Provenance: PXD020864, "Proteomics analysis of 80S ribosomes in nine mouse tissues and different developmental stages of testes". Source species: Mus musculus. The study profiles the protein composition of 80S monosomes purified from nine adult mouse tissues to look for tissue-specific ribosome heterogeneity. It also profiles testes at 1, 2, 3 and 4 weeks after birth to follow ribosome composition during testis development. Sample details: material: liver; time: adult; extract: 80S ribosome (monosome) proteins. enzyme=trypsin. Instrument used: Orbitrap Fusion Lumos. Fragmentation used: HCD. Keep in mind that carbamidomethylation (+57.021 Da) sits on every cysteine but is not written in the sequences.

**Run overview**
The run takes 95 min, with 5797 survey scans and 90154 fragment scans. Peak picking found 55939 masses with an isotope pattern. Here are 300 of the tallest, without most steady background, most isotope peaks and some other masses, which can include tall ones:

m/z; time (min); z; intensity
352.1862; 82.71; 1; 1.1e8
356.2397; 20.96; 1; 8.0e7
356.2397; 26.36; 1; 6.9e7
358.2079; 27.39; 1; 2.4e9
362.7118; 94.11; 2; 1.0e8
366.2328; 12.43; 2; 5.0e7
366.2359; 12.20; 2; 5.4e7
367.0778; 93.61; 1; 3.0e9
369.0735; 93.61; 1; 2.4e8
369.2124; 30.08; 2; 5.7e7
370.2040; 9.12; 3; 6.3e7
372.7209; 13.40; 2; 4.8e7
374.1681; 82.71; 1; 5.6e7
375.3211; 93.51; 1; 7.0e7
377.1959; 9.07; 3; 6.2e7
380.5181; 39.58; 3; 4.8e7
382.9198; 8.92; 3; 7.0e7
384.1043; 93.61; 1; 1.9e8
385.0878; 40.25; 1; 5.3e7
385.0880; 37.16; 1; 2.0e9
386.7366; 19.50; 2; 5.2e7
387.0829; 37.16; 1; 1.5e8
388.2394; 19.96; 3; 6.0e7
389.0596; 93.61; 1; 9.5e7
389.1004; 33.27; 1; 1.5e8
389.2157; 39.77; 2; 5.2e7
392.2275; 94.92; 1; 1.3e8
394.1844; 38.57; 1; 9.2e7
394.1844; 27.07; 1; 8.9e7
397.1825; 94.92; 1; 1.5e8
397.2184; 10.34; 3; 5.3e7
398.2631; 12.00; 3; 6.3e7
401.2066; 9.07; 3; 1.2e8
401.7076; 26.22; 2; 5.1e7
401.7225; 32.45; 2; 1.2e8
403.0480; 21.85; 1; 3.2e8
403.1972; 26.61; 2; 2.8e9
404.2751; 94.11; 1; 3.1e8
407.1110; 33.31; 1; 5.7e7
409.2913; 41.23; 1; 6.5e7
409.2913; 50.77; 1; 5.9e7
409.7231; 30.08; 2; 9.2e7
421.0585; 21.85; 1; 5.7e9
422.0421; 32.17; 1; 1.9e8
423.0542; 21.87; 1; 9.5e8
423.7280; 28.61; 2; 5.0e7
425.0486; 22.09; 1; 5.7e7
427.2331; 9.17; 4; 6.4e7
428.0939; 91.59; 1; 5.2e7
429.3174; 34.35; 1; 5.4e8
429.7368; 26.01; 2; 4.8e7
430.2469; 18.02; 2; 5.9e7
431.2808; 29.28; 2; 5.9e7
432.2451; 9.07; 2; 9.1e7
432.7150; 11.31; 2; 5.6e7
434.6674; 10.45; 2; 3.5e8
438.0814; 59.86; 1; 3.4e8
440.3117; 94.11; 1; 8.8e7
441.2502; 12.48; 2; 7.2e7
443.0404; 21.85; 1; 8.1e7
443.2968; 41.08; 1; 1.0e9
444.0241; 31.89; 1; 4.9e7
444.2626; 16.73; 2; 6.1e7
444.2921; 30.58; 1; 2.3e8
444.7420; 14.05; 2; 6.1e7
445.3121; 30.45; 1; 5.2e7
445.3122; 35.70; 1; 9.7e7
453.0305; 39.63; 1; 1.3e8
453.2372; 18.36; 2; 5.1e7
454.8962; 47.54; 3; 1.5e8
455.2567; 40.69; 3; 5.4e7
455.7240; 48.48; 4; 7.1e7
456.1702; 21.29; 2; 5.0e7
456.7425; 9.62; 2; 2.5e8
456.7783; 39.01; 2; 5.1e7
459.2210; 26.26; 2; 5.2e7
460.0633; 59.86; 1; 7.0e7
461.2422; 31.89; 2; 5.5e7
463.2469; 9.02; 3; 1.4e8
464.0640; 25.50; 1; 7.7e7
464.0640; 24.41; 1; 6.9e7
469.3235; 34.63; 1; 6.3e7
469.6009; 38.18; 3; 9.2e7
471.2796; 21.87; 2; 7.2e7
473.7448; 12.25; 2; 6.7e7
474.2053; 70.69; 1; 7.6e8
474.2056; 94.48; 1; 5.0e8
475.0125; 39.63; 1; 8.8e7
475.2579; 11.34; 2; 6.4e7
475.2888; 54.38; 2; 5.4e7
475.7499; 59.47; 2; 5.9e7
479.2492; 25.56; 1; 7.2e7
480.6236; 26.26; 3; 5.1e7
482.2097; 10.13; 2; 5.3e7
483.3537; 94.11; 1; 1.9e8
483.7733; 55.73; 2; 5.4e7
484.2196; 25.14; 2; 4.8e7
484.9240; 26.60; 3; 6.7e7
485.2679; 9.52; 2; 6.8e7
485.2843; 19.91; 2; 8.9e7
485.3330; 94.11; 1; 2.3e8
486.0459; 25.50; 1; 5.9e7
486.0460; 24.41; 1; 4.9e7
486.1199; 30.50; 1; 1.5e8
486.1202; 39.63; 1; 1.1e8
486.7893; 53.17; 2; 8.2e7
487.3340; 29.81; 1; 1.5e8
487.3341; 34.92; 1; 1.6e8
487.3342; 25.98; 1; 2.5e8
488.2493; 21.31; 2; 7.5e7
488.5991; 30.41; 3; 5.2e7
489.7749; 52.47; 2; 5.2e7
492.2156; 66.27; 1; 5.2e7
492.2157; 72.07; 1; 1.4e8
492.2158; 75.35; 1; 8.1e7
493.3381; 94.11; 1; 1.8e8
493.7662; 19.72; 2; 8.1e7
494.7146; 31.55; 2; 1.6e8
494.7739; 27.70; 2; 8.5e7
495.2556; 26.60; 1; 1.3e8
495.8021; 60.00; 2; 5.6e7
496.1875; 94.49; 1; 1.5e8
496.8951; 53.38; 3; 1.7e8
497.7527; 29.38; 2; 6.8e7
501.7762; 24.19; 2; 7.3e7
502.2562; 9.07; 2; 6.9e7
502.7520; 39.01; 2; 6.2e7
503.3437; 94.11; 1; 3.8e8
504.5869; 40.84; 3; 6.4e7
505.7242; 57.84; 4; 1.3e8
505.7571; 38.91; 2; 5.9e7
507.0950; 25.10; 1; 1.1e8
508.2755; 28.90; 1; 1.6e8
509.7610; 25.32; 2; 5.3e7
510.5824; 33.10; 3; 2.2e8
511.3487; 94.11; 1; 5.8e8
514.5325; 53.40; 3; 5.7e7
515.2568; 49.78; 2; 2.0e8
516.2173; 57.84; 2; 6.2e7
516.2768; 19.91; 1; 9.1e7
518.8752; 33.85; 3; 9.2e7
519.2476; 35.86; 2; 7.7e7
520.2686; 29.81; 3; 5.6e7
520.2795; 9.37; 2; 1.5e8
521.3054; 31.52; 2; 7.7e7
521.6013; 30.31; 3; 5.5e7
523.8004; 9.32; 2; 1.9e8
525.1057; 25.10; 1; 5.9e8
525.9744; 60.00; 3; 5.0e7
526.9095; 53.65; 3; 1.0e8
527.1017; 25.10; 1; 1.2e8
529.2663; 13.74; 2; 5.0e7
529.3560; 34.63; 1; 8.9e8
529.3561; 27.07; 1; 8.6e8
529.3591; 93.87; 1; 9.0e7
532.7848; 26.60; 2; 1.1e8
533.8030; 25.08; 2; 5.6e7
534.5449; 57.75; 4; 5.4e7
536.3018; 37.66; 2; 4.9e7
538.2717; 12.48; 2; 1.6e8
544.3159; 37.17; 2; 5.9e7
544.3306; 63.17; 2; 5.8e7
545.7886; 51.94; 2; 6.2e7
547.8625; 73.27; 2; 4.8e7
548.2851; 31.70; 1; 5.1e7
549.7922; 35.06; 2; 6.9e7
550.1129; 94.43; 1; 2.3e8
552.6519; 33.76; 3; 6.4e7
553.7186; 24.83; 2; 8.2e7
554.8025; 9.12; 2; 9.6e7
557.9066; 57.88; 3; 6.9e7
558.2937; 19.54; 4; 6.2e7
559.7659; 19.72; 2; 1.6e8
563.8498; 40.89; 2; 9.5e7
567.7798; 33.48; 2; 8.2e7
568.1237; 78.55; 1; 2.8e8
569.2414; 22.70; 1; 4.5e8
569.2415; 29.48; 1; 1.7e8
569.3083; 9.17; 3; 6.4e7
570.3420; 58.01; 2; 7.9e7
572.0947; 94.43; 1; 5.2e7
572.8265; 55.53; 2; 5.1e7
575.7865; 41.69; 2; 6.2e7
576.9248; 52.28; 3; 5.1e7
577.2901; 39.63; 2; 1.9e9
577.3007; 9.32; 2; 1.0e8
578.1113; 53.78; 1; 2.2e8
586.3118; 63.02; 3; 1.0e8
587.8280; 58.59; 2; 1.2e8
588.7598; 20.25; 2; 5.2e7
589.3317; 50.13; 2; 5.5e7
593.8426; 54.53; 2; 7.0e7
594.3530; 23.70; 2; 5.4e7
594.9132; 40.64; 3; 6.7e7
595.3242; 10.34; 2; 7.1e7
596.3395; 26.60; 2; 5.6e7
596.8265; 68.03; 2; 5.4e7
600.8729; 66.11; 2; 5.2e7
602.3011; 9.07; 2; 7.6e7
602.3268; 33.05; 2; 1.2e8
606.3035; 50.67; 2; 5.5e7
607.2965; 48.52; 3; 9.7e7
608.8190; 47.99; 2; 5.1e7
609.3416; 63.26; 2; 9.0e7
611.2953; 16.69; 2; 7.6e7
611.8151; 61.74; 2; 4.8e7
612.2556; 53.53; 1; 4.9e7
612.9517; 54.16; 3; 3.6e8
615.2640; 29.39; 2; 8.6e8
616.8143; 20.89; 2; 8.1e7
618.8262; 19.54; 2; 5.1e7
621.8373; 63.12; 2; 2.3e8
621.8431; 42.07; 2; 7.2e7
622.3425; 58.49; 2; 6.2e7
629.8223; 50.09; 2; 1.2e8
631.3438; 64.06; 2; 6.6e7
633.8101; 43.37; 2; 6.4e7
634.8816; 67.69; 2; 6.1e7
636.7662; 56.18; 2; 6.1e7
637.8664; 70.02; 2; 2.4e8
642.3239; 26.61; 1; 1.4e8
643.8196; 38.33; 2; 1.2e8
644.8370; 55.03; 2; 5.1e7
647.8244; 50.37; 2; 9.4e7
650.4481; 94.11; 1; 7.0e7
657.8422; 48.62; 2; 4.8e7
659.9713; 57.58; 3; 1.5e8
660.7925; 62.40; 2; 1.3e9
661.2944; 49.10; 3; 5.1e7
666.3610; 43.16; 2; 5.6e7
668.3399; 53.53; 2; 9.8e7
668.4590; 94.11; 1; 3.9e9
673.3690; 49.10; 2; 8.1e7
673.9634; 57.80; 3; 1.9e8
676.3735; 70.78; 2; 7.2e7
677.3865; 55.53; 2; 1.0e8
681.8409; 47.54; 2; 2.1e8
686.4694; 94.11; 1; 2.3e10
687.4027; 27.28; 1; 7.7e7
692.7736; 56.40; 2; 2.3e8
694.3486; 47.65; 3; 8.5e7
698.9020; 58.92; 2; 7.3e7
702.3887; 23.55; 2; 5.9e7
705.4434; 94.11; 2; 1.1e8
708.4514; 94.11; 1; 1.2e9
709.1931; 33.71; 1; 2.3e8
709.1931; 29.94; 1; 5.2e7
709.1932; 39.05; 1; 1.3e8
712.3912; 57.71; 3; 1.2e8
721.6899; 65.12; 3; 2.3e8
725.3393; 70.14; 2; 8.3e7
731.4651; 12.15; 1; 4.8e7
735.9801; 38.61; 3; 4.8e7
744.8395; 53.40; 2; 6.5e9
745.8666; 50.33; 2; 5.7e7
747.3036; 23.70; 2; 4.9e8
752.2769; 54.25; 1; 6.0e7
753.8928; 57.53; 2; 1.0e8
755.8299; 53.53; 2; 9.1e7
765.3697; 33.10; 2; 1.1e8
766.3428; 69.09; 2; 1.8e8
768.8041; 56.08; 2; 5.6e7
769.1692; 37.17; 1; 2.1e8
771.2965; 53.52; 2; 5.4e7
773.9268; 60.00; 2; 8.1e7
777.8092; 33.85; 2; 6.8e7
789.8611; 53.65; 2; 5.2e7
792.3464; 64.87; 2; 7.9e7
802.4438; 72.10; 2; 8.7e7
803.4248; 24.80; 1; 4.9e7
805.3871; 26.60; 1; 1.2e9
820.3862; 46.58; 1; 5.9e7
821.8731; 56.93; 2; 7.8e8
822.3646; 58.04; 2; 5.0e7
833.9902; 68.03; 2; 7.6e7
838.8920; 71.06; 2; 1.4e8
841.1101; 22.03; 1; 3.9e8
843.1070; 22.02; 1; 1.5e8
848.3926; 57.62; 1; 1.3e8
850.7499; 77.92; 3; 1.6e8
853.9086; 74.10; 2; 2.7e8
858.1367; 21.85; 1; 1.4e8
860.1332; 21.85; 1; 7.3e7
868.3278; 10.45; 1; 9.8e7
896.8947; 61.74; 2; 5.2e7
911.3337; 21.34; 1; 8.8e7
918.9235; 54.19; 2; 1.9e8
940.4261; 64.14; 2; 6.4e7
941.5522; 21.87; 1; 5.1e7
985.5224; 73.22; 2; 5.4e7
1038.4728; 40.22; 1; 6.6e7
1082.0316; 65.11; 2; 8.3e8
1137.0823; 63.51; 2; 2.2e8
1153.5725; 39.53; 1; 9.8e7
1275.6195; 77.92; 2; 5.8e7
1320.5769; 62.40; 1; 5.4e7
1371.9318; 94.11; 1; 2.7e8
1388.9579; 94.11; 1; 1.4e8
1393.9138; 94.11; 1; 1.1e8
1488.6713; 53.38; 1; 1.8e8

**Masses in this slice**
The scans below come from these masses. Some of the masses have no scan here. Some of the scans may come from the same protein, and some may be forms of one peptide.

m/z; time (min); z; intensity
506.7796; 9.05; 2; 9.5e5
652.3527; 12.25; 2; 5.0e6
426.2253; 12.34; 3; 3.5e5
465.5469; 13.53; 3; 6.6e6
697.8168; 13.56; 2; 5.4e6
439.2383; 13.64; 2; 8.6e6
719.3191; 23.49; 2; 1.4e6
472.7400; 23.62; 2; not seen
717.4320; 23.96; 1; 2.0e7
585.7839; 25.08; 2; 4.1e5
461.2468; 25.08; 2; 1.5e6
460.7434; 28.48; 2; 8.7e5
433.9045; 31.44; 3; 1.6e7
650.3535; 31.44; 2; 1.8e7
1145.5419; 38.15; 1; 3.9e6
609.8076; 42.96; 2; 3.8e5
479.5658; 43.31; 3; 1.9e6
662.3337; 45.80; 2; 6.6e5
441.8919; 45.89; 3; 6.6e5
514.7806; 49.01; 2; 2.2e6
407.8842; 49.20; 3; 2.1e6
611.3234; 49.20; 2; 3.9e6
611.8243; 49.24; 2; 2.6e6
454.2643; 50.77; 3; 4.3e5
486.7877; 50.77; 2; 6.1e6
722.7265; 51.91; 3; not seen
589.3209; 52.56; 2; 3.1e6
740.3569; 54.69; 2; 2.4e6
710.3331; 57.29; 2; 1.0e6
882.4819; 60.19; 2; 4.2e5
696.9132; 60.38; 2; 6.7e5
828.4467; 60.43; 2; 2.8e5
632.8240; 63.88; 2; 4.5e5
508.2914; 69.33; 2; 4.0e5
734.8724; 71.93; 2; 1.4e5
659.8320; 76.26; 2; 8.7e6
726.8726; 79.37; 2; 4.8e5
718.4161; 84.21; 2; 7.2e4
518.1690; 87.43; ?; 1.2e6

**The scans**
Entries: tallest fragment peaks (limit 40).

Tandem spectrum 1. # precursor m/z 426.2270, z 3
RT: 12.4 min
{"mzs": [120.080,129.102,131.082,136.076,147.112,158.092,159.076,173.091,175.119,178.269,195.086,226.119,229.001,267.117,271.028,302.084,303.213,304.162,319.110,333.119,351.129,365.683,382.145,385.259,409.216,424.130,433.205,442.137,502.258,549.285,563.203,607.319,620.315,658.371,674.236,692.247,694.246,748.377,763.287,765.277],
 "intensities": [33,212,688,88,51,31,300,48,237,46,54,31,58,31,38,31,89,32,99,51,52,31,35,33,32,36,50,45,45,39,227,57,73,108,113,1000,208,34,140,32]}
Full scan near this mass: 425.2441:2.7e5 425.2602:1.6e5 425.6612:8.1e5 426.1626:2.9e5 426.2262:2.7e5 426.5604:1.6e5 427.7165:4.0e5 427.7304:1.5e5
Candidates:
  DKATLQAMDKR - 0.90
From: Kynurenine--oxoglutarate transaminase 1 (Kyat1, Q8BTY1)
Peak labels:
158.092,y1-NH3+
175.119,y1+
226.119,b2-H2O+
303.213,y2+
365.683,y6-H2O++
549.285,y4+
620.315,y5+
748.377,y6+

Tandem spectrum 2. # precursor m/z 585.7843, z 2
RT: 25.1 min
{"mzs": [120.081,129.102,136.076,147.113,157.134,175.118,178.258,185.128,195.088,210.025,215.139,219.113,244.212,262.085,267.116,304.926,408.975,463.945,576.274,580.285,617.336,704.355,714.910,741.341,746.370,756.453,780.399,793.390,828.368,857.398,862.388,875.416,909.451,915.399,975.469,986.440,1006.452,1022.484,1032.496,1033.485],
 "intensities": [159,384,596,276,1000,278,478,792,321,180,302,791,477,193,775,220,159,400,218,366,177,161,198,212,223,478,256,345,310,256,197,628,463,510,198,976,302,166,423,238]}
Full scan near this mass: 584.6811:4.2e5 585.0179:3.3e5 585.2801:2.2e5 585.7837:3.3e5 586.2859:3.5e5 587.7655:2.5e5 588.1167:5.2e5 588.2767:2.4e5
Candidates:
  ALASSSSFSDAK - 0.90
From: Nostrin (Nostrin, Q6WKZ7)
Peak labels:
120.081,immonium F
129.102,y1-H2O+
147.113,y1+
157.134,a2+
185.128,b2+
741.341,y7+
828.368,y8+
915.399,y9+
986.440,y10+
1006.452,b11-H2O+

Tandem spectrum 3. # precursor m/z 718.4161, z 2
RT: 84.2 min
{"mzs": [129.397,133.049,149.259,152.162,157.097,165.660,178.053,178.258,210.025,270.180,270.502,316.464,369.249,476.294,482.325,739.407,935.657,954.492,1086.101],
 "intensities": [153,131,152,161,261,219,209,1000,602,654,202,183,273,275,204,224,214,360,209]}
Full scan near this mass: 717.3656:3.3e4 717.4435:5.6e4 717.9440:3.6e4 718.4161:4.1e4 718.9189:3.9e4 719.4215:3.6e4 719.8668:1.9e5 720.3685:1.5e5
Candidates:
  [+43.0058]-ILVLNTPNNPLGK - 0.40
From: Kynurenine--oxoglutarate transaminase 1 (Kyat1, Q8BTY1), if the peptide is right
Peak labels:
157.097,b1+
270.180,b2+
369.249,b3+
482.325,b4+
739.407,y7+
954.492,y9+

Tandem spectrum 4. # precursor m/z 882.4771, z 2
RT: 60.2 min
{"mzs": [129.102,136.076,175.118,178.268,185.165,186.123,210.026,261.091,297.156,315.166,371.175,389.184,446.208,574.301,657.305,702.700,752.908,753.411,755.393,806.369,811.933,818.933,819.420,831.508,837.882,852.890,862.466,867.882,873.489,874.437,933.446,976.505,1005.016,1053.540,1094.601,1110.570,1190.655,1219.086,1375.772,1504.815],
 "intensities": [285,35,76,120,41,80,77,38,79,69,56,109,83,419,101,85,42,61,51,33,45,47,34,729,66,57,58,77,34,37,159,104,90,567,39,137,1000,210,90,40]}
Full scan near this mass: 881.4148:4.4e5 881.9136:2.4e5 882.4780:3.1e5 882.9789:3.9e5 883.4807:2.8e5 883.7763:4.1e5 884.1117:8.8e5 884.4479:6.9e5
Candidates:
  KMEGKPFDPVFILSR - 0.90
From: Cytochrome P450 2F2 (Cyp2f2, P33267)
Peak labels:
175.118,y1+
186.123,GK internal
261.091,ME internal
297.156,EGK-H2O internal
315.166,EGK internal
371.175,b3-H2O+
389.184,b3+
446.208,b4+
574.301,b5+
752.908,y13++
753.411,y13++ isotope
831.508,y7+
933.446,b8+
1190.655,y10+
1375.772,y12+
1504.815,y13+

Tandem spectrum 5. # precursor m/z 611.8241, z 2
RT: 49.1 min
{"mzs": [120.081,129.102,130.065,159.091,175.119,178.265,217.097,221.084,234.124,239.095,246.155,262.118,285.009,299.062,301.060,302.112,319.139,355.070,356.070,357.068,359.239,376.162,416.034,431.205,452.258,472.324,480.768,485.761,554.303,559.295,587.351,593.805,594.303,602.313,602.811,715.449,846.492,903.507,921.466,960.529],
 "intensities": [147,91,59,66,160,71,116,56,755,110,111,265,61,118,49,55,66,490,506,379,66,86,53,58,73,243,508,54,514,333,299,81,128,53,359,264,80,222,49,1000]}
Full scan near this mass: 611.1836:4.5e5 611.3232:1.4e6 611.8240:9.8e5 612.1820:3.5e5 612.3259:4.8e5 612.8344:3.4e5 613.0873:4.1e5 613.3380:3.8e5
Candidates:
  NFGGMKDLIAR selected as M+1 - 0.99
From: Cytochrome P450 2F2 (Cyp2f2, P33267)
Peak labels:
120.081,immonium F
175.119,y1+
234.124,a2+
246.155,y2+
262.118,b2+
302.112,b3-NH3+
319.139,b3+
359.239,y3+
376.162,b4+
452.258,y8++
472.324,y4+
480.768,y9++
554.303,y10++
587.351,y5+
602.313,prec-H2O++
602.811,prec-NH3++
715.449,y6+
846.492,y7+
903.507,y8+
960.529,y9+

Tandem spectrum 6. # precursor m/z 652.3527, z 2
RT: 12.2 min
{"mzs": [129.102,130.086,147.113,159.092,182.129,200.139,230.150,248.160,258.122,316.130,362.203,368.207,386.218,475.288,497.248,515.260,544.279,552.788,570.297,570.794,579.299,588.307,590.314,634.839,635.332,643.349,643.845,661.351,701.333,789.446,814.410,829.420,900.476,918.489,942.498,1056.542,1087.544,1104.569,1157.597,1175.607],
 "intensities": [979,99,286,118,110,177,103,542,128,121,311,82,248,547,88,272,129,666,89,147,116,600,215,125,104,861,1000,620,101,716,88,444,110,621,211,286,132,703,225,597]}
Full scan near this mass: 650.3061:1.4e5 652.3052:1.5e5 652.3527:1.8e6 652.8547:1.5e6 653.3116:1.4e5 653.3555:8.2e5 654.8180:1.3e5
Candidates:
  KAWEKADINTK - 0.99
From: Large ribosomal subunit protein eL14 (Rpl14, Q9CR57)
Peak labels:
129.102,y1-H2O+
130.086,y1-NH3+
147.113,y1+
159.092,immonium W
182.129,b2-H2O+
200.139,b2+
230.150,y2-H2O+
248.160,y2+
258.122,AW internal
316.130,WE internal
362.203,y3+
368.207,b3-H2O+
386.218,b3+
475.288,y4+
497.248,b4-H2O+
515.260,b4+
544.279,y9-NH3++
552.788,y9++
570.297,b10-H2O++
579.299,b10++
588.307,y10++
590.314,y5+
643.845,prec-NH3++
661.351,y6+
789.446,y7+
829.420,b7+
900.476,y8-H2O+
918.489,y8+
942.498,b8+
1056.542,b9+
1087.544,y9-NH3+
1104.569,y9+
1157.597,b10+
1175.607,y10+

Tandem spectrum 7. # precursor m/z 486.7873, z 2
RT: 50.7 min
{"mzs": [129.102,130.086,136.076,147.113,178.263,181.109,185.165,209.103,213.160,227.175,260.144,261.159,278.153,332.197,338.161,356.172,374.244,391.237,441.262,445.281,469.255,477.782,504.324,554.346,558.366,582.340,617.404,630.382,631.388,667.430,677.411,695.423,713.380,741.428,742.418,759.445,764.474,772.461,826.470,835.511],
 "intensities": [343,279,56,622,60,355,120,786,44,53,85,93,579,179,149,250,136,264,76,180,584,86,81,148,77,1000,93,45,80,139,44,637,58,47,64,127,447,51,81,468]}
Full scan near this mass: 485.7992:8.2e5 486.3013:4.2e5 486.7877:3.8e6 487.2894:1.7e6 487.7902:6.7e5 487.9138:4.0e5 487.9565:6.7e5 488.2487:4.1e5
Candidates:
  HAFLILMK - 0.99
From: Cytochrome P450 2F2 (Cyp2f2, P33267)
Peak labels:
129.102,y1-H2O+
130.086,y1-NH3+
147.113,y1+
181.109,a2+
209.103,b2+
227.175,LI internal
260.144,y2-H2O+
261.159,FL internal
278.153,y2+
332.197,AFL internal
338.161,b3-H2O+
356.172,b3+
374.244,FLI internal
391.237,y3+
441.262,a4+
445.281,AFLI internal
469.255,b4+
477.782,prec-H2O++
504.324,y4+
554.346,a5+
582.340,b5+
617.404,y5+
667.430,a6+
677.411,b6-H2O+
695.423,b6+
764.474,y6+
826.470,b7+
835.511,y7+

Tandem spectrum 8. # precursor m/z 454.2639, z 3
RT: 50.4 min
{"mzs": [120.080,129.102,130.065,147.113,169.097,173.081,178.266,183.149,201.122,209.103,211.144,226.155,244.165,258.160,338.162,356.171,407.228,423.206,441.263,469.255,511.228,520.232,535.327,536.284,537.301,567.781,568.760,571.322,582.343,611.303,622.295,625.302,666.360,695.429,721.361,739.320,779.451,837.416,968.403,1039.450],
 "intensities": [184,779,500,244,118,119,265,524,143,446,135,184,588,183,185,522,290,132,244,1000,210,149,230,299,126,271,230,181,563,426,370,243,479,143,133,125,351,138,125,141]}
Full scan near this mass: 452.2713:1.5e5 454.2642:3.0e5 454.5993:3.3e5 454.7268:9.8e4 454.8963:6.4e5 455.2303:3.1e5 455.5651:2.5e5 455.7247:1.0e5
Compared with scan 7, the neutral mass is about 388.21 Da heavier. The peaks in common include scan 7's b2+, b3+, b4+, b5+, b6+ and y1+. Moved by the same mass: that scan's y2+ to 666.360 (y5+ here), y3+ to 779.451 (y6+ here).
Candidates:
  HAFLILMKYPK - 0.99
From: Cytochrome P450 2F2 (Cyp2f2, P33267)
Peak labels:
120.080,immonium F
129.102,y1-H2O+
147.113,y1+
209.103,b2+
226.155,y2-H2O+
244.165,y2+
338.162,b3-H2O+
356.171,b3+
407.228,y3+
423.206,MKY internal
441.263,a4+
469.255,b4+
535.327,y4+
582.343,b5+
666.360,y5+
695.429,b6+
779.451,y6+

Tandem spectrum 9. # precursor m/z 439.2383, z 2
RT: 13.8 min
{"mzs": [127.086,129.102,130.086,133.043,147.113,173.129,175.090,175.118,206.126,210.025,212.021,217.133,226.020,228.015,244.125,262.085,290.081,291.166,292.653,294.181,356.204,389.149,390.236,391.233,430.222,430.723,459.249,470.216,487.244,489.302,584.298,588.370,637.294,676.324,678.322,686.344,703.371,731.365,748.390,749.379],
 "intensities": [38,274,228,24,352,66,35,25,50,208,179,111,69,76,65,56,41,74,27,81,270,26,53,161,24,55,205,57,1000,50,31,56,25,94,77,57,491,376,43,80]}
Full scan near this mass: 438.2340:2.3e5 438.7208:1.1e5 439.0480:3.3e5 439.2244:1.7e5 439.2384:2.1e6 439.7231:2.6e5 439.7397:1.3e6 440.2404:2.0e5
Candidates:
  RQAMPFK - 0.98
From: Large ribosomal subunit protein eL14 (Rpl14, Q9CR57)
Peak labels:
129.102,y1-H2O+
130.086,y1-NH3+
147.113,y1+
244.125,b4++
292.653,b5++
294.181,y2+
356.204,b3+
391.233,y3+
430.723,prec-NH3++
459.249,a4+
470.216,b4-NH3+
487.244,b4+
584.298,b5+
703.371,a6+
731.365,b6+

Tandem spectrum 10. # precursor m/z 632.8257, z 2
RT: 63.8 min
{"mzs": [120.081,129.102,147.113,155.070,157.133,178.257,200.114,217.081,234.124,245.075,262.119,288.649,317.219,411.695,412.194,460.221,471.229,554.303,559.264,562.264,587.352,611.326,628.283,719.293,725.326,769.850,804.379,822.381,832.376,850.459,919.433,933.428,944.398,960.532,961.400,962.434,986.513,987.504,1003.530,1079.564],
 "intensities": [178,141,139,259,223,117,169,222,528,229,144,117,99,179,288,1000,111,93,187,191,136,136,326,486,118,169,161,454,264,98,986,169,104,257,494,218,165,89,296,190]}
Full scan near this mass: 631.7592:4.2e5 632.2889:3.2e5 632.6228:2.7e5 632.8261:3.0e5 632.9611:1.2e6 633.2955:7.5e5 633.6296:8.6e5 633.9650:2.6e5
Candidates:
  NFGGMK[+43.0058]DLIAR - 0.20
  [+43.0058]-NFGGMKDLIAR - 0.05
Too few site-determining ions to place the modification firmly.
From: Cytochrome P450 2F2 (Cyp2f2, P33267), if the peptide is right
Peak labels (best match):
120.081,immonium F
234.124,a2+
262.119,b2+
587.352,y5+
986.513,y9-NH3+
1003.530,y9+

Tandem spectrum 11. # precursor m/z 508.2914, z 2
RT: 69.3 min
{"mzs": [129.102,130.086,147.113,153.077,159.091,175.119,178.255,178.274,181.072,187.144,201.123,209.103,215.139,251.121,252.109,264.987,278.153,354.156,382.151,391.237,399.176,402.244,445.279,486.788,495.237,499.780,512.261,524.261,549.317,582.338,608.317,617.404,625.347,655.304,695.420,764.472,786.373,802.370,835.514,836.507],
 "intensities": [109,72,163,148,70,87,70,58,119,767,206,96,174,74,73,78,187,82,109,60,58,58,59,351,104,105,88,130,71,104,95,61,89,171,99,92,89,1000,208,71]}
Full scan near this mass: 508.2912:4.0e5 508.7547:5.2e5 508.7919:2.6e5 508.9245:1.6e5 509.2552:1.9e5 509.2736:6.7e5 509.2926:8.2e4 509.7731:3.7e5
Compared with scan 7, this peptide measures about 43.01 Da heavier. Shared peaks include scan 7's y1+, y2+, y3+, y5+, y6+ and y7+. Moved by the same mass: that scan's b2+ to 252.109, b3+ to 399.176, b4+ to 512.261, b5+ to 625.347.
Candidates:
  [+43.0058]-HAFLILMK - 0.90
From: Cytochrome P450 2F2 (Cyp2f2, P33267)
Peak labels:
129.102,y1-H2O+
130.086,y1-NH3+
147.113,y1+
153.077,a1+
181.072,b1+
252.109,b2+
278.153,y2+
391.237,y3+
399.176,b3+
445.279,AFLI internal
499.780,prec-NH3++
512.261,b4+
617.404,y5+
625.347,b5+
764.472,y6+
835.514,y7+

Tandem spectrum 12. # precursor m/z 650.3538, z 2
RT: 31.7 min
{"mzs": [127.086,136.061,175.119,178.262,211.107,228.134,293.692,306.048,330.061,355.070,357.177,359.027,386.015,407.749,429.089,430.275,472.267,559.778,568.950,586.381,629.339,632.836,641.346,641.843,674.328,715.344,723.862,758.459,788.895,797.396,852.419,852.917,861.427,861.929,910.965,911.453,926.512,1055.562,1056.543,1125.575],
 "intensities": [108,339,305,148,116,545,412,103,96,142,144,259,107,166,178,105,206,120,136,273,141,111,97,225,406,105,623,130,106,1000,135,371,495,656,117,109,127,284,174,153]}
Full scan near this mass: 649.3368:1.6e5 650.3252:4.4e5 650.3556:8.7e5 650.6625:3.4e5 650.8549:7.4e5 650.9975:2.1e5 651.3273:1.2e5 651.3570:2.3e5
Candidates:
  VQEEIDRVVGR - 0.99
From: Cytochrome P450 2F2 (Cyp2f2, P33267) (or a close relative)
Peak labels:
175.119,y1+
211.107,b2-NH3+
228.134,b2+
293.692,y5++
357.177,b3+
407.749,y7++
430.275,y4+
472.267,y8++
586.381,y5+
641.346,prec-H2O++
641.843,prec-NH3++
852.419,b7-H2O+
926.512,y8-NH3+
1055.562,y9-NH3+
1125.575,b10+

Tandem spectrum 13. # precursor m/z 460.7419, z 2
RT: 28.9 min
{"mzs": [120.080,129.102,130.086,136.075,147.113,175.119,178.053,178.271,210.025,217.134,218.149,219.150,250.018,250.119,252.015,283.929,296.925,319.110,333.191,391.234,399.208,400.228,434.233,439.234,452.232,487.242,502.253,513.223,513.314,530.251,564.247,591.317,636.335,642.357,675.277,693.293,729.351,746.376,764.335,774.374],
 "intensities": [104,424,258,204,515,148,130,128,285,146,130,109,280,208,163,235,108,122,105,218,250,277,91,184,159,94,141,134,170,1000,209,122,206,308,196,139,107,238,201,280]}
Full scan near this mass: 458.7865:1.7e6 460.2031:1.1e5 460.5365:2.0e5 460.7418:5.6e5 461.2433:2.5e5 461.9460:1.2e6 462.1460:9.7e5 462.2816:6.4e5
Against scan 9, this peptide measures about 43.01 Da heavier. Shared peaks include that scan's y1+ and y3+. Moved by the same mass: scan 9's b3+ to 399.208, b4+ to 530.251, b6+ to 774.374.
Candidates:
  [+43.0058]-RQAMPFK - 0.75
From: Large ribosomal subunit protein eL14 (Rpl14, Q9CR57), if the peptide is right
Peak labels:
120.080,immonium F
129.102,y1-H2O+
130.086,y1-NH3+
147.113,y1+
391.234,y3+
399.208,b3+
452.232,prec-NH3++
502.253,a4+
513.223,b4-NH3+
530.251,b4+
746.376,a6+
774.374,b6+

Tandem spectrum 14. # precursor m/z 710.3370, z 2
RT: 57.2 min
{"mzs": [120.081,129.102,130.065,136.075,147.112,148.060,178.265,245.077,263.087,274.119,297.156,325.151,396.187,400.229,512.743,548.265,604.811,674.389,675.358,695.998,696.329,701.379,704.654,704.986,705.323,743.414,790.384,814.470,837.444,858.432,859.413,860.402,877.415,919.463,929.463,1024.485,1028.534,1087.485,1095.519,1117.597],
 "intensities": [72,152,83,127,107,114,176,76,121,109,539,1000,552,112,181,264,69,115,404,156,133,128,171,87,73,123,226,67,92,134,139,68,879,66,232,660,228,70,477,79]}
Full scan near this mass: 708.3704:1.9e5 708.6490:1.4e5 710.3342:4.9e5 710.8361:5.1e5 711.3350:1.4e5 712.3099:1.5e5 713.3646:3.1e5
Candidates:
  GN[-17.0265]GIAFSDGERWK - 0.70
From: Cytochrome P450 2F2 (Cyp2f2, P33267), if the peptide is right
Peak labels:
120.081,immonium F
129.102,y1-H2O+
147.112,y1+
297.156,a4+
325.151,b4+
396.187,b5+
512.743,y8++
548.265,y9++
604.811,y10++
675.358,y5+
790.384,y6+
859.413,y7-H2O+
877.415,y7+
1024.485,y8+
1087.485,b11+
1095.519,y9+

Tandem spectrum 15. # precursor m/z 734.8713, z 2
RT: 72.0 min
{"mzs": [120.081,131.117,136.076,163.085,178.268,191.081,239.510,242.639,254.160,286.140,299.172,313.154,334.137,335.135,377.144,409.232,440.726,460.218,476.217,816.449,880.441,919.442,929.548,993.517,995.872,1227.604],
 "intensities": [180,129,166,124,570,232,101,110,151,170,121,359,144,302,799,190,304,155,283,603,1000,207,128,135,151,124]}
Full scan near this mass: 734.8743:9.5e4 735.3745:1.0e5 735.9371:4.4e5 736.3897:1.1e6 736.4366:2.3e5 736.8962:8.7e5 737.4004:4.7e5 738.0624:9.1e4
Candidates:
  [+43.0058]-FADVIPM[+15.9949]NLPHR - 0.40
From: Cytochrome P450 2F2 (Cyp2f2, P33267), if the peptide is right
Peak labels:
120.081,immonium F
163.085,a1+
191.081,b1+
286.140,ADV internal
377.144,b3+
409.232,y3+
440.726,y7++
476.217,b4+
816.449,y7-CH4SO+
880.441,y7+
993.517,y8+

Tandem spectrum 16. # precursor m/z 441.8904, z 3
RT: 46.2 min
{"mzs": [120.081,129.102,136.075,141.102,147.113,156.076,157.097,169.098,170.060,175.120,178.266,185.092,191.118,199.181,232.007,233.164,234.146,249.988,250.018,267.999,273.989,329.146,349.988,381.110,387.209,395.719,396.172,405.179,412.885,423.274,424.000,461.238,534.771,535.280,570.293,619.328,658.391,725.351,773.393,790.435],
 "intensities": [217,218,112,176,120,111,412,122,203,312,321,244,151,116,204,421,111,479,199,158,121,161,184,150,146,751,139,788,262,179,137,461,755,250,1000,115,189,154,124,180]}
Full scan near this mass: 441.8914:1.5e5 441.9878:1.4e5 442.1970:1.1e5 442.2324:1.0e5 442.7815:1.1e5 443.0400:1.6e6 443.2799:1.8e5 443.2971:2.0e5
Candidates:
  SPAFMPFSAGRR - 0.90
From: Cytochrome P450 2F2 (Cyp2f2, P33267)
Peak labels:
120.081,immonium F
141.102,PA-CO internal
157.097,a2+
169.098,PA internal
175.120,y1+
185.092,b2+
387.209,y7-NH3++
395.719,y7++
412.885,y11+++
461.238,y8++
534.771,y9++
570.293,y10++
773.393,y7-NH3+
790.435,y7+

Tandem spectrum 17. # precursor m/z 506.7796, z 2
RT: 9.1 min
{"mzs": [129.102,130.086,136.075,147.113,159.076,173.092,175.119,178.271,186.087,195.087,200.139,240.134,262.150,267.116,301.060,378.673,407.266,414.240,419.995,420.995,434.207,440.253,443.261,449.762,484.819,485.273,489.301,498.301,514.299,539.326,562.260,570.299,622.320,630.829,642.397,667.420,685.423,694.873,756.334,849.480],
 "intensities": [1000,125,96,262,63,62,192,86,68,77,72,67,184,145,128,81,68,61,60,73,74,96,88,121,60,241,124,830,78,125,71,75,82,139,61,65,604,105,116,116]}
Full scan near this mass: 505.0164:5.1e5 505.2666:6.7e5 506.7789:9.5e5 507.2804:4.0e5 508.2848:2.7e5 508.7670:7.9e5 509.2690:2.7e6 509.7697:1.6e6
Candidates:
  [+43.0058]-AAGQKAPAQK - 0.85
From: Large ribosomal subunit protein eL14 (Rpl14, Q9CR57)
Peak labels:
129.102,y1-H2O+
130.086,y1-NH3+
147.113,y1+
186.087,b2+
414.240,y8++
443.261,y4+
449.762,y9++
514.299,y5+
570.299,b6+
642.397,y6+

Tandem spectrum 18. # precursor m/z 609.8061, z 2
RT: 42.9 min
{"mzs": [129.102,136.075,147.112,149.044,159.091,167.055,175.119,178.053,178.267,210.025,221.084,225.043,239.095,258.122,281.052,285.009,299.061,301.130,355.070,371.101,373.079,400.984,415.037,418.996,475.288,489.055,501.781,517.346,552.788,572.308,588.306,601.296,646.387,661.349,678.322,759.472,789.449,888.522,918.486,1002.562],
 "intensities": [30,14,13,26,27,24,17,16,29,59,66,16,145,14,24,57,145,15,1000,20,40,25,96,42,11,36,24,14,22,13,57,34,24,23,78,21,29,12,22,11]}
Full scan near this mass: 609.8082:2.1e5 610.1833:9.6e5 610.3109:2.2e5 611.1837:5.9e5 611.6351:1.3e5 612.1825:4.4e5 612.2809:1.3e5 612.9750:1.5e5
Candidates:
  [+43.0058]-AWEKADINTK - 0.40
From: Large ribosomal subunit protein eL14 (Rpl14, Q9CR57), if the peptide is right
Peak labels:
129.102,y1-H2O+
147.112,y1+
159.091,immonium W
301.130,b2+
475.288,y4+
552.788,y9++
572.308,y5-H2O+
601.296,prec-NH3++
661.349,y6+
789.449,y7+
918.486,y8+

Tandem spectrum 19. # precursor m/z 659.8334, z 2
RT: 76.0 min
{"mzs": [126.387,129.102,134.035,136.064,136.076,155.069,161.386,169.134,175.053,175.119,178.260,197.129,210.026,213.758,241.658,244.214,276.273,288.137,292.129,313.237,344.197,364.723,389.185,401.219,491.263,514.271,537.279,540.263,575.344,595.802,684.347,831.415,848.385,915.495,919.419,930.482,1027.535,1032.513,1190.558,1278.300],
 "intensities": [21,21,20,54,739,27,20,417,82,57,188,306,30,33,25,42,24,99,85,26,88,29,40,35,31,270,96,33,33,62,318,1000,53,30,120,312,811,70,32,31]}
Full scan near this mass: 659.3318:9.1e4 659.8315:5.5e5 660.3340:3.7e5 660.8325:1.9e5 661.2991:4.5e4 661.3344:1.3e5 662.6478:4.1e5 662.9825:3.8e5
Candidates:
  GAYPVFFNFTR - 0.99
From: Cytochrome P450 2F2 (Cyp2f2, P33267)
Peak labels:
136.076,immonium Y
169.134,PV-CO internal
175.119,y1+
197.129,PV internal
292.129,b3+
344.197,PVF internal
389.185,b4+
491.263,PVFF internal
514.271,y8++
537.279,y4+
595.802,y9++
684.347,y5+
831.415,y6+
930.482,y7+
1027.535,y8+

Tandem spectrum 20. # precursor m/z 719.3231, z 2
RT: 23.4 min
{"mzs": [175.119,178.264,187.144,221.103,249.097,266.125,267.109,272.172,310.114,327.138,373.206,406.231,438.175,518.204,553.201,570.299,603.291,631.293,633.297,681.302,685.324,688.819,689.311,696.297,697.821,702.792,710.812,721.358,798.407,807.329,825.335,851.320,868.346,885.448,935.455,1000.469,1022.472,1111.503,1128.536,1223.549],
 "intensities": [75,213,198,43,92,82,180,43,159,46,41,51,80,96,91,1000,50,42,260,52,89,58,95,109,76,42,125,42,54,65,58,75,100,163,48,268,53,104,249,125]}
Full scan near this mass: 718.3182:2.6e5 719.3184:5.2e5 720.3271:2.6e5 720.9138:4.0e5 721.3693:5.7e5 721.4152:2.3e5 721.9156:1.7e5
Candidates:
  [+43.0058]-EHQDSLDPNSPR - 0.90
From: Cytochrome P450 2F2 (Cyp2f2, P33267)
Peak labels:
175.119,y1+
266.125,HQ internal
272.172,y2+
310.114,b2+
438.175,b3+
553.201,b4+
570.299,y5+
633.297,y11++
685.324,y6+
710.812,prec-NH3++
798.407,y7+
851.320,b7-NH3+
868.346,b7+
885.448,y8+
1000.469,y9+
1111.503,y10-NH3+
1128.536,y10+

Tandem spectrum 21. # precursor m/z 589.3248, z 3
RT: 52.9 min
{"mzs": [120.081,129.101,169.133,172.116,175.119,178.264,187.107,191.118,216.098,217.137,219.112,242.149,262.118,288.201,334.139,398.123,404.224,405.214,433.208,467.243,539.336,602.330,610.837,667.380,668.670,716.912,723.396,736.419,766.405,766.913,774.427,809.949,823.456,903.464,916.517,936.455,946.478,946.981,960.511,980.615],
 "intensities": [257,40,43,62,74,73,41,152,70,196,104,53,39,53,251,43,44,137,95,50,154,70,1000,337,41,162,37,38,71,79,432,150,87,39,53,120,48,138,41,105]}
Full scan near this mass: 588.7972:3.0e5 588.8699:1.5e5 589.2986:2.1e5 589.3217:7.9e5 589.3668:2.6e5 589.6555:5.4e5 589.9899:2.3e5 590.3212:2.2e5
Candidates:
  FADVIPMNLPHRVTR - 0.90
From: Cytochrome P450 2F2 (Cyp2f2, P33267)
Peak labels:
120.081,immonium F
175.119,y1+
191.118,a2+
219.112,b2+
334.139,b3+
405.214,a4+
433.208,b4+
602.330,y10-NH3++
610.837,y10++
667.380,y11++
716.912,y12++
774.427,y13++
809.949,y14++

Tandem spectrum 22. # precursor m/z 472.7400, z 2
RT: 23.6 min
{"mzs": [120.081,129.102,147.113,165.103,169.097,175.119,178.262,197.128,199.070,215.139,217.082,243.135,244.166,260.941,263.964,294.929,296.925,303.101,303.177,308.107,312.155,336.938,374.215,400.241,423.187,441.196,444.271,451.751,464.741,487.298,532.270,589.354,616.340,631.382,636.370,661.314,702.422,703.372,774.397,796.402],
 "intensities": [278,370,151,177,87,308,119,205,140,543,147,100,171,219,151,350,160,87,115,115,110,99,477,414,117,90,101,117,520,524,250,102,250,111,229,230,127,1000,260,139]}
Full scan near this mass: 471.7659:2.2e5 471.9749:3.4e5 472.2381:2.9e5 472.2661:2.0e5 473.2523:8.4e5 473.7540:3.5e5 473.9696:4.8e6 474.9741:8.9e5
Candidates:
  FCFVKDK selected as M+1 - 0.35
From: Kynurenine--oxoglutarate transaminase 1 (Kyat1, Q8BTY1), if the peptide is right
Peak labels:
120.081,immonium F
129.102,y1-H2O+
147.113,y1+
308.107,b2+
636.370,y5+
796.402,y6+

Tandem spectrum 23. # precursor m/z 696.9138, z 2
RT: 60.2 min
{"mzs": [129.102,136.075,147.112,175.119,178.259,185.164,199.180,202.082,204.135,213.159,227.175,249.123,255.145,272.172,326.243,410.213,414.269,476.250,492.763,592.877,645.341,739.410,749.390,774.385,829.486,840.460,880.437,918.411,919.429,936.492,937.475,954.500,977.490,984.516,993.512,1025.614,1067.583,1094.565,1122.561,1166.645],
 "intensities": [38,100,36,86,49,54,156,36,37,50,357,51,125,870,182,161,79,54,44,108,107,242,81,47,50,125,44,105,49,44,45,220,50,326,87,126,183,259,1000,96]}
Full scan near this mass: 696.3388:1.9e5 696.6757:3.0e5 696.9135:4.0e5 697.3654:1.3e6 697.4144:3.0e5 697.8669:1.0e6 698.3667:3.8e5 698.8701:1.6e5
Candidates:
  ILVLNTPNNPLGK - 0.99
From: Kynurenine--oxoglutarate transaminase 1 (Kyat1, Q8BTY1)
Peak labels:
129.102,y1-H2O+
147.112,y1+
199.180,a2+
204.135,y2+
227.175,b2+
326.243,b3+
414.269,y4+
739.410,y7+
840.460,y8+
936.492,y9-H2O+
937.475,y9-NH3+
954.500,y9+
1067.583,y10+
1166.645,y11+

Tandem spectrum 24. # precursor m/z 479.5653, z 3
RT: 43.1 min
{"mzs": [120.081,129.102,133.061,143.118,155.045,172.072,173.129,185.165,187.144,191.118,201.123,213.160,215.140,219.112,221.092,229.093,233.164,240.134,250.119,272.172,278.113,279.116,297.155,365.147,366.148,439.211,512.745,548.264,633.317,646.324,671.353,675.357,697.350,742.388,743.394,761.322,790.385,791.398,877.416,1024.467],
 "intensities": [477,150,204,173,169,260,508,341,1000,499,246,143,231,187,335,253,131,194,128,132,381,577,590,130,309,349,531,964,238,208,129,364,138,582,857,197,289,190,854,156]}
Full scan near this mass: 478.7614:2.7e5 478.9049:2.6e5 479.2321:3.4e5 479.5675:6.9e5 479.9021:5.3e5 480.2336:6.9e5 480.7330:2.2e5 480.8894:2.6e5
Candidates:
  GNGIAFSDGERWK - 0.90
From: Cytochrome P450 2F2 (Cyp2f2, P33267)
Peak labels:
120.081,immonium F
129.102,y1-H2O+
155.045,b2-NH3+
172.072,b2+
229.093,b3+
439.211,y7++
512.745,y8++
548.264,y9++
633.317,y11++
675.357,y5+
790.385,y6+
877.416,y7+

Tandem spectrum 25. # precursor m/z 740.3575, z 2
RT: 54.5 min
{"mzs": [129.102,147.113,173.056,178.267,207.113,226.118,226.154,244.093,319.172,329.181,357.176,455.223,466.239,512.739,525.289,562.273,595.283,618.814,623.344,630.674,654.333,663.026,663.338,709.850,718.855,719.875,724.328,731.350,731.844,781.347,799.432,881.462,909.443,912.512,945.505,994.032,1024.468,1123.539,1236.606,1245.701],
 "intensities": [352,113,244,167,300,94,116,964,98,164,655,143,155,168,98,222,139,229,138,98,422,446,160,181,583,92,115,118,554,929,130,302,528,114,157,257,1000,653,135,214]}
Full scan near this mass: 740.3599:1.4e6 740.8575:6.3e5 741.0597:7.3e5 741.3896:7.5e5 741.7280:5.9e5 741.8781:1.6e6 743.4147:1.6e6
Candidates:
  [+43.0058]-EALVDKGEEFSGR - 0.90
From: Cytochrome P450 2F2 (Cyp2f2, P33267)
Peak labels:
173.056,b1+
244.093,b2+
319.172,y3+
329.181,a3+
357.176,b3+
455.223,y8++
466.239,y4+
512.739,y9++
562.273,y10++
595.283,y5+
618.814,y11++
654.333,y12++
724.328,y6+
731.350,prec-H2O++
731.844,prec-NH3++
781.347,y7+
909.443,y8+
1024.468,y9+
1123.539,y10+

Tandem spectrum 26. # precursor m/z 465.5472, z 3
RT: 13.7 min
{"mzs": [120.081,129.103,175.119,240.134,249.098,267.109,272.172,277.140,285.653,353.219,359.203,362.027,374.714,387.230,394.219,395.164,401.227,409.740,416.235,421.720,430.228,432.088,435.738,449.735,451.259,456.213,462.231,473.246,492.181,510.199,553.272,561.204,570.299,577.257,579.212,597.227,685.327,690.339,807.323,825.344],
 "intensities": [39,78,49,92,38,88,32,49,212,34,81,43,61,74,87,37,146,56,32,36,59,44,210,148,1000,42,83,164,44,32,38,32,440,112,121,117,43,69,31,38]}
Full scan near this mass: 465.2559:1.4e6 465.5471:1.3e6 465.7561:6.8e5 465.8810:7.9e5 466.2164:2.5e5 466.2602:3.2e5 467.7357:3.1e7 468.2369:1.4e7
Relative to scan 20, this peptide measures about 43.01 Da lighter. Recurring here: that scan's y1+, y2+, y5+ and y6+. Moved by the same mass: scan 20's b2+ to 267.109, b3+ to 395.164, b4+ to 510.199, b7+ to 825.344.
Candidates:
  EHQDSLDPNSPR - 0.99
From: Cytochrome P450 2F2 (Cyp2f2, P33267)
Peak labels:
175.119,y1+
249.098,b2-H2O+
267.109,b2+
272.172,y2+
277.140,y5-NH3++
285.653,y5++
359.203,y3+
395.164,b3+
473.246,y4+
492.181,b4-H2O+
510.199,b4+
553.272,y5-NH3+
570.299,y5+
579.212,b5-H2O+
597.227,b5+
685.327,y6+
807.323,b7-H2O+
825.344,b7+

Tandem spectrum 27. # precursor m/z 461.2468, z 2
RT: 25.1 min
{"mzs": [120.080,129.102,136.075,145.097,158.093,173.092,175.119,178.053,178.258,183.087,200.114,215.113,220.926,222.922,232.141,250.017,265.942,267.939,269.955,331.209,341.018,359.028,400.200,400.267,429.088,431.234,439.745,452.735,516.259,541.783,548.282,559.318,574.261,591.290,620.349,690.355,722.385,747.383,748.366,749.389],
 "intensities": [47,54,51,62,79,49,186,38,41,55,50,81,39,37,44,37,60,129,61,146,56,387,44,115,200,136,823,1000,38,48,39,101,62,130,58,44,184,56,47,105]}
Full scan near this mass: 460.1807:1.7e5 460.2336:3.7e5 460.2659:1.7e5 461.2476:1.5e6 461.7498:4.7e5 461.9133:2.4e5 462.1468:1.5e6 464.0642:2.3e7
Candidates:
  [+43.0058]-RYVEVGR - 0.85
From: Large ribosomal subunit protein eL14 (Rpl14, Q9CR57)
Peak labels:
136.075,immonium Y
158.093,y1-NH3+
175.119,y1+
200.114,b1+
215.113,y2-NH3+
232.141,y2+
331.209,y3+
452.735,prec-NH3++
559.318,y5+
574.261,b4-NH3+
591.290,b4+
690.355,b5+
722.385,y6+
747.383,b6+

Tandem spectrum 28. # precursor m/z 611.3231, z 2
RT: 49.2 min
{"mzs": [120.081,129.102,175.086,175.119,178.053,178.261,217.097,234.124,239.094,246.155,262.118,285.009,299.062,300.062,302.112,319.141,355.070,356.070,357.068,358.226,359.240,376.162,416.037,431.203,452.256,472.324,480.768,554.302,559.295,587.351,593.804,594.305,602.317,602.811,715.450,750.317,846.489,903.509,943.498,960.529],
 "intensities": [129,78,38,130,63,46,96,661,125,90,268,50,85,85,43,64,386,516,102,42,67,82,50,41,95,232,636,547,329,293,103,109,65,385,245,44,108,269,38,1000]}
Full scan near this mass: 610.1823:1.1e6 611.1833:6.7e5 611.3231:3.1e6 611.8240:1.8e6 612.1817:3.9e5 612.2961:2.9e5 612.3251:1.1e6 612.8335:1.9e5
Candidates:
  NFGGMKDLIAR - 0.99
From: Cytochrome P450 2F2 (Cyp2f2, P33267)
Peak labels:
120.081,immonium F
175.119,y1+
234.124,a2+
246.155,y2+
262.118,b2+
302.112,b3-NH3+
319.141,b3+
358.226,y6++
359.240,y3+
376.162,b4+
452.256,y8++
472.324,y4+
480.768,y9++
554.302,y10++
587.351,y5+
602.317,prec-H2O++
602.811,prec-NH3++
715.450,y6+
750.317,b7+
846.489,y7+
903.509,y8+
943.498,y9-NH3+
960.529,y9+

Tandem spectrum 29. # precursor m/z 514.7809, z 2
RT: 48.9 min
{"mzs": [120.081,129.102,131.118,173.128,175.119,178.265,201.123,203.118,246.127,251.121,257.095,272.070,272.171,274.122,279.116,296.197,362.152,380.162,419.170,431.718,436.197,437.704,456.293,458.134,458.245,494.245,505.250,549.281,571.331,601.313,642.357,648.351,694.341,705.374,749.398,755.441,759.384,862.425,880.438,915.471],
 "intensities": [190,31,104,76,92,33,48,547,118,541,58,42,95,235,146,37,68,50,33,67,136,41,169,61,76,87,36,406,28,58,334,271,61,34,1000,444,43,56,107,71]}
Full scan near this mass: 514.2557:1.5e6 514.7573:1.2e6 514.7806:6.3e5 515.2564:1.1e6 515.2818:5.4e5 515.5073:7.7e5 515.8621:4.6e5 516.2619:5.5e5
Candidates:
  LCLGEPLAR - 0.99
From: Cytochrome P450 2F2 (Cyp2f2, P33267)
Peak labels:
175.119,y1+
246.127,a2+
274.122,b2+
456.293,y4+
642.357,y6+
755.441,y7+
915.471,y8+
Probable second peptide in the scan: FMTVLCTR/2 at m/z 514.26, with b2+ 279.116, b3+ 380.162, y3+ 436.197, y4+ 549.281, y5+ 648.351, y6+ 749.398, y7+ 880.438

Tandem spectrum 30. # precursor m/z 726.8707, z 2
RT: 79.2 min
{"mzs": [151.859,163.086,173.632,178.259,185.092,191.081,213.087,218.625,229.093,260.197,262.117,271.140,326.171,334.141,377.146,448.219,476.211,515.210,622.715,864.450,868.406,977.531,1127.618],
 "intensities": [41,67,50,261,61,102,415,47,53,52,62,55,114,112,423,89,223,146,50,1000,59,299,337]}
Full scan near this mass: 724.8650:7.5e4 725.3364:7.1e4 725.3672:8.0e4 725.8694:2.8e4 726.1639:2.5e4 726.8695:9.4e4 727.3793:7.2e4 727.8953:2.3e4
Candidates:
  [+43.0058]-FADVIPMNLPHR - 0.40
From: Cytochrome P450 2F2 (Cyp2f2, P33267), if the peptide is right
Peak labels:
163.086,a1+
191.081,b1+
262.117,b2+
377.146,b3+
448.219,a4+
476.211,b4+
864.450,y7+
977.531,y8+

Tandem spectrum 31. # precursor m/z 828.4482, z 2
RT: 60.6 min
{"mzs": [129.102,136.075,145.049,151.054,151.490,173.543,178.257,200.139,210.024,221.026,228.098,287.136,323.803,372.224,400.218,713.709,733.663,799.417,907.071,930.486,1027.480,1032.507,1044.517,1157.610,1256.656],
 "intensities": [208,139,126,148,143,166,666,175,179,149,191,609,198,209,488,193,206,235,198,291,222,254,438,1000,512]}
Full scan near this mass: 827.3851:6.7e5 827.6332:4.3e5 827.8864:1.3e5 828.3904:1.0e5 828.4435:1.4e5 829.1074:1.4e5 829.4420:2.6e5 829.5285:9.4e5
Candidates:
  TANLVINNWNQQIK - 0.90
From: Nostrin (Nostrin, Q6WKZ7)
Peak labels:
129.102,y1-H2O+
287.136,b3+
372.224,a4+
400.218,b4+
799.417,y6-NH3+
930.486,y7+
1027.480,y8-NH3+
1044.517,y8+
1157.610,y9+
1256.656,y10+

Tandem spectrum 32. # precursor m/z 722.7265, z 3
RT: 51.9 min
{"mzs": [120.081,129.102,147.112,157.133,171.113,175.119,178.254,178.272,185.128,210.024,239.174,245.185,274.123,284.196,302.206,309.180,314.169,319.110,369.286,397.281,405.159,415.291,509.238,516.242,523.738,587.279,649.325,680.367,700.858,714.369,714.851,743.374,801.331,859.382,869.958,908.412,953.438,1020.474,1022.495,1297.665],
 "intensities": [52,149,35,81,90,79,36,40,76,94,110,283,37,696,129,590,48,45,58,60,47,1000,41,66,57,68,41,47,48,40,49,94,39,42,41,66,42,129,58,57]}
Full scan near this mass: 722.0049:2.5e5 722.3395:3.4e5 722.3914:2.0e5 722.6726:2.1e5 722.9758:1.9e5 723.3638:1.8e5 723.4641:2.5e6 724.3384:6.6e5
Candidates:
  AIELEAIKPTHQVLSMQEK selected as M+1 - 0.70
From: Nostrin (Nostrin, Q6WKZ7), if the peptide is right
Peak labels:
129.102,y1-H2O+
147.112,y1+
157.133,a2+
185.128,b2+
314.169,b3+
649.325,y11++
869.958,y15++
1297.665,y11+

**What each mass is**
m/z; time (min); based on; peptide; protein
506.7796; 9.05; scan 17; [+43.0058]-AAGQKAPAQK; Rpl14
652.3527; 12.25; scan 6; KAWEKADINTK; Rpl14
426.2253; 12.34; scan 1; DKATLQAMDKR; Kyat1
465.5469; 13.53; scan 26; EHQDSLDPNSPR; Cyp2f2
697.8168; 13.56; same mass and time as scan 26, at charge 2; EHQDSLDPNSPR; Cyp2f2
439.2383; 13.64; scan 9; RQAMPFK; Rpl14
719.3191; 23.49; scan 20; [+43.0058]-EHQDSLDPNSPR; Cyp2f2
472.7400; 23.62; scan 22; FCFVKDK selected as M+1 (only a guess); Kyat1, if the peptide is right
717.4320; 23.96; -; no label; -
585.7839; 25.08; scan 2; ALASSSSFSDAK; Nostrin
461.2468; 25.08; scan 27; [+43.0058]-RYVEVGR; Rpl14
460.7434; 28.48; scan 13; [+43.0058]-RQAMPFK (uncertain); Rpl14, if the peptide is right
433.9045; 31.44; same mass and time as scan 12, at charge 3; VQEEIDRVVGR; Cyp2f2 (or a close relative)
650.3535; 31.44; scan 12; VQEEIDRVVGR; Cyp2f2 (or a close relative)
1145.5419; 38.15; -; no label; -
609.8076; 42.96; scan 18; [+43.0058]-AWEKADINTK (only a guess); Rpl14, if the peptide is right
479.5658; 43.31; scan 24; GNGIAFSDGERWK; Cyp2f2
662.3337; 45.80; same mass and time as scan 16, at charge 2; SPAFMPFSAGRR; Cyp2f2
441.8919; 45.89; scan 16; SPAFMPFSAGRR; Cyp2f2
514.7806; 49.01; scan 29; LCLGEPLAR; Cyp2f2
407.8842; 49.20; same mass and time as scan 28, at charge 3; NFGGMKDLIAR; Cyp2f2
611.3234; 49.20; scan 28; NFGGMKDLIAR; Cyp2f2
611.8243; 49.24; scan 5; NFGGMKDLIAR selected as M+1; Cyp2f2
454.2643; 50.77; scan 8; HAFLILMKYPK; Cyp2f2
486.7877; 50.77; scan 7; HAFLILMK; Cyp2f2
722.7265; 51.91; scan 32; AIELEAIKPTHQVLSMQEK selected as M+1 (uncertain); Nostrin, if the peptide is right
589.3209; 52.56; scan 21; FADVIPMNLPHRVTR; Cyp2f2
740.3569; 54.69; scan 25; [+43.0058]-EALVDKGEEFSGR; Cyp2f2
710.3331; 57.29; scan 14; GN[-17.0265]GIAFSDGERWK (uncertain); Cyp2f2, if the peptide is right
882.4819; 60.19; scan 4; KMEGKPFDPVFILSR; Cyp2f2
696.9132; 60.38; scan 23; ILVLNTPNNPLGK; Kyat1
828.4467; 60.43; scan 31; TANLVINNWNQQIK; Nostrin
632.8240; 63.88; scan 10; NFGGMK[+43.0058]DLIAR (only a guess); Cyp2f2, if the peptide is right
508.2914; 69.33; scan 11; [+43.0058]-HAFLILMK; Cyp2f2
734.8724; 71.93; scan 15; [+43.0058]-FADVIPM[+15.9949]NLPHR (only a guess); Cyp2f2, if the peptide is right
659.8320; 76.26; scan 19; GAYPVFFNFTR; Cyp2f2
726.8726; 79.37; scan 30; [+43.0058]-FADVIPMNLPHR (only a guess); Cyp2f2, if the peptide is right
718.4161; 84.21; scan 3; [+43.0058]-ILVLNTPNNPLGK (only a guess); Kyat1, if the peptide is right
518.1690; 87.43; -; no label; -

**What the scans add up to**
- Scans 1 and 23: 2 peptides of Kynurenine--oxoglutarate transaminase 1 (Kyat1, Q8BTY1). These scans cover residues 177-189 and 404-414 of its 424 residues. Scans 3 and 22 may belong here too.
- Scans 2 and 31: 2 peptides of Nostrin (Nostrin, Q6WKZ7). These scans cover residues 122-135 and 329-340 of its 506 residues. Scan 32 may belong here too.
- Scans 4, 5, 7, 8, 11, 12, 16, 19, 20, 21, 24, 25, 26, 28 and 29: 12 peptides of Cytochrome P450 2F2 (Cyp2f2, P33267). These scans cover residues 86-122, 159-173, 237-247, 251-262, 309-319, 324-334, 359-373 and 423-443 of its 491 residues. 1 of the peptides could also come from a close relative. Scans 10, 14, 15 and 30 may belong here too.
- Scans 6, 9, 17 and 27: 4 peptides of Large ribosomal subunit protein eL14 (Rpl14, Q9CR57). These scans cover residues 5-11, 47-53, 75-85 and 175-184 of its 217 residues. Scans 13 and 18 may belong here too.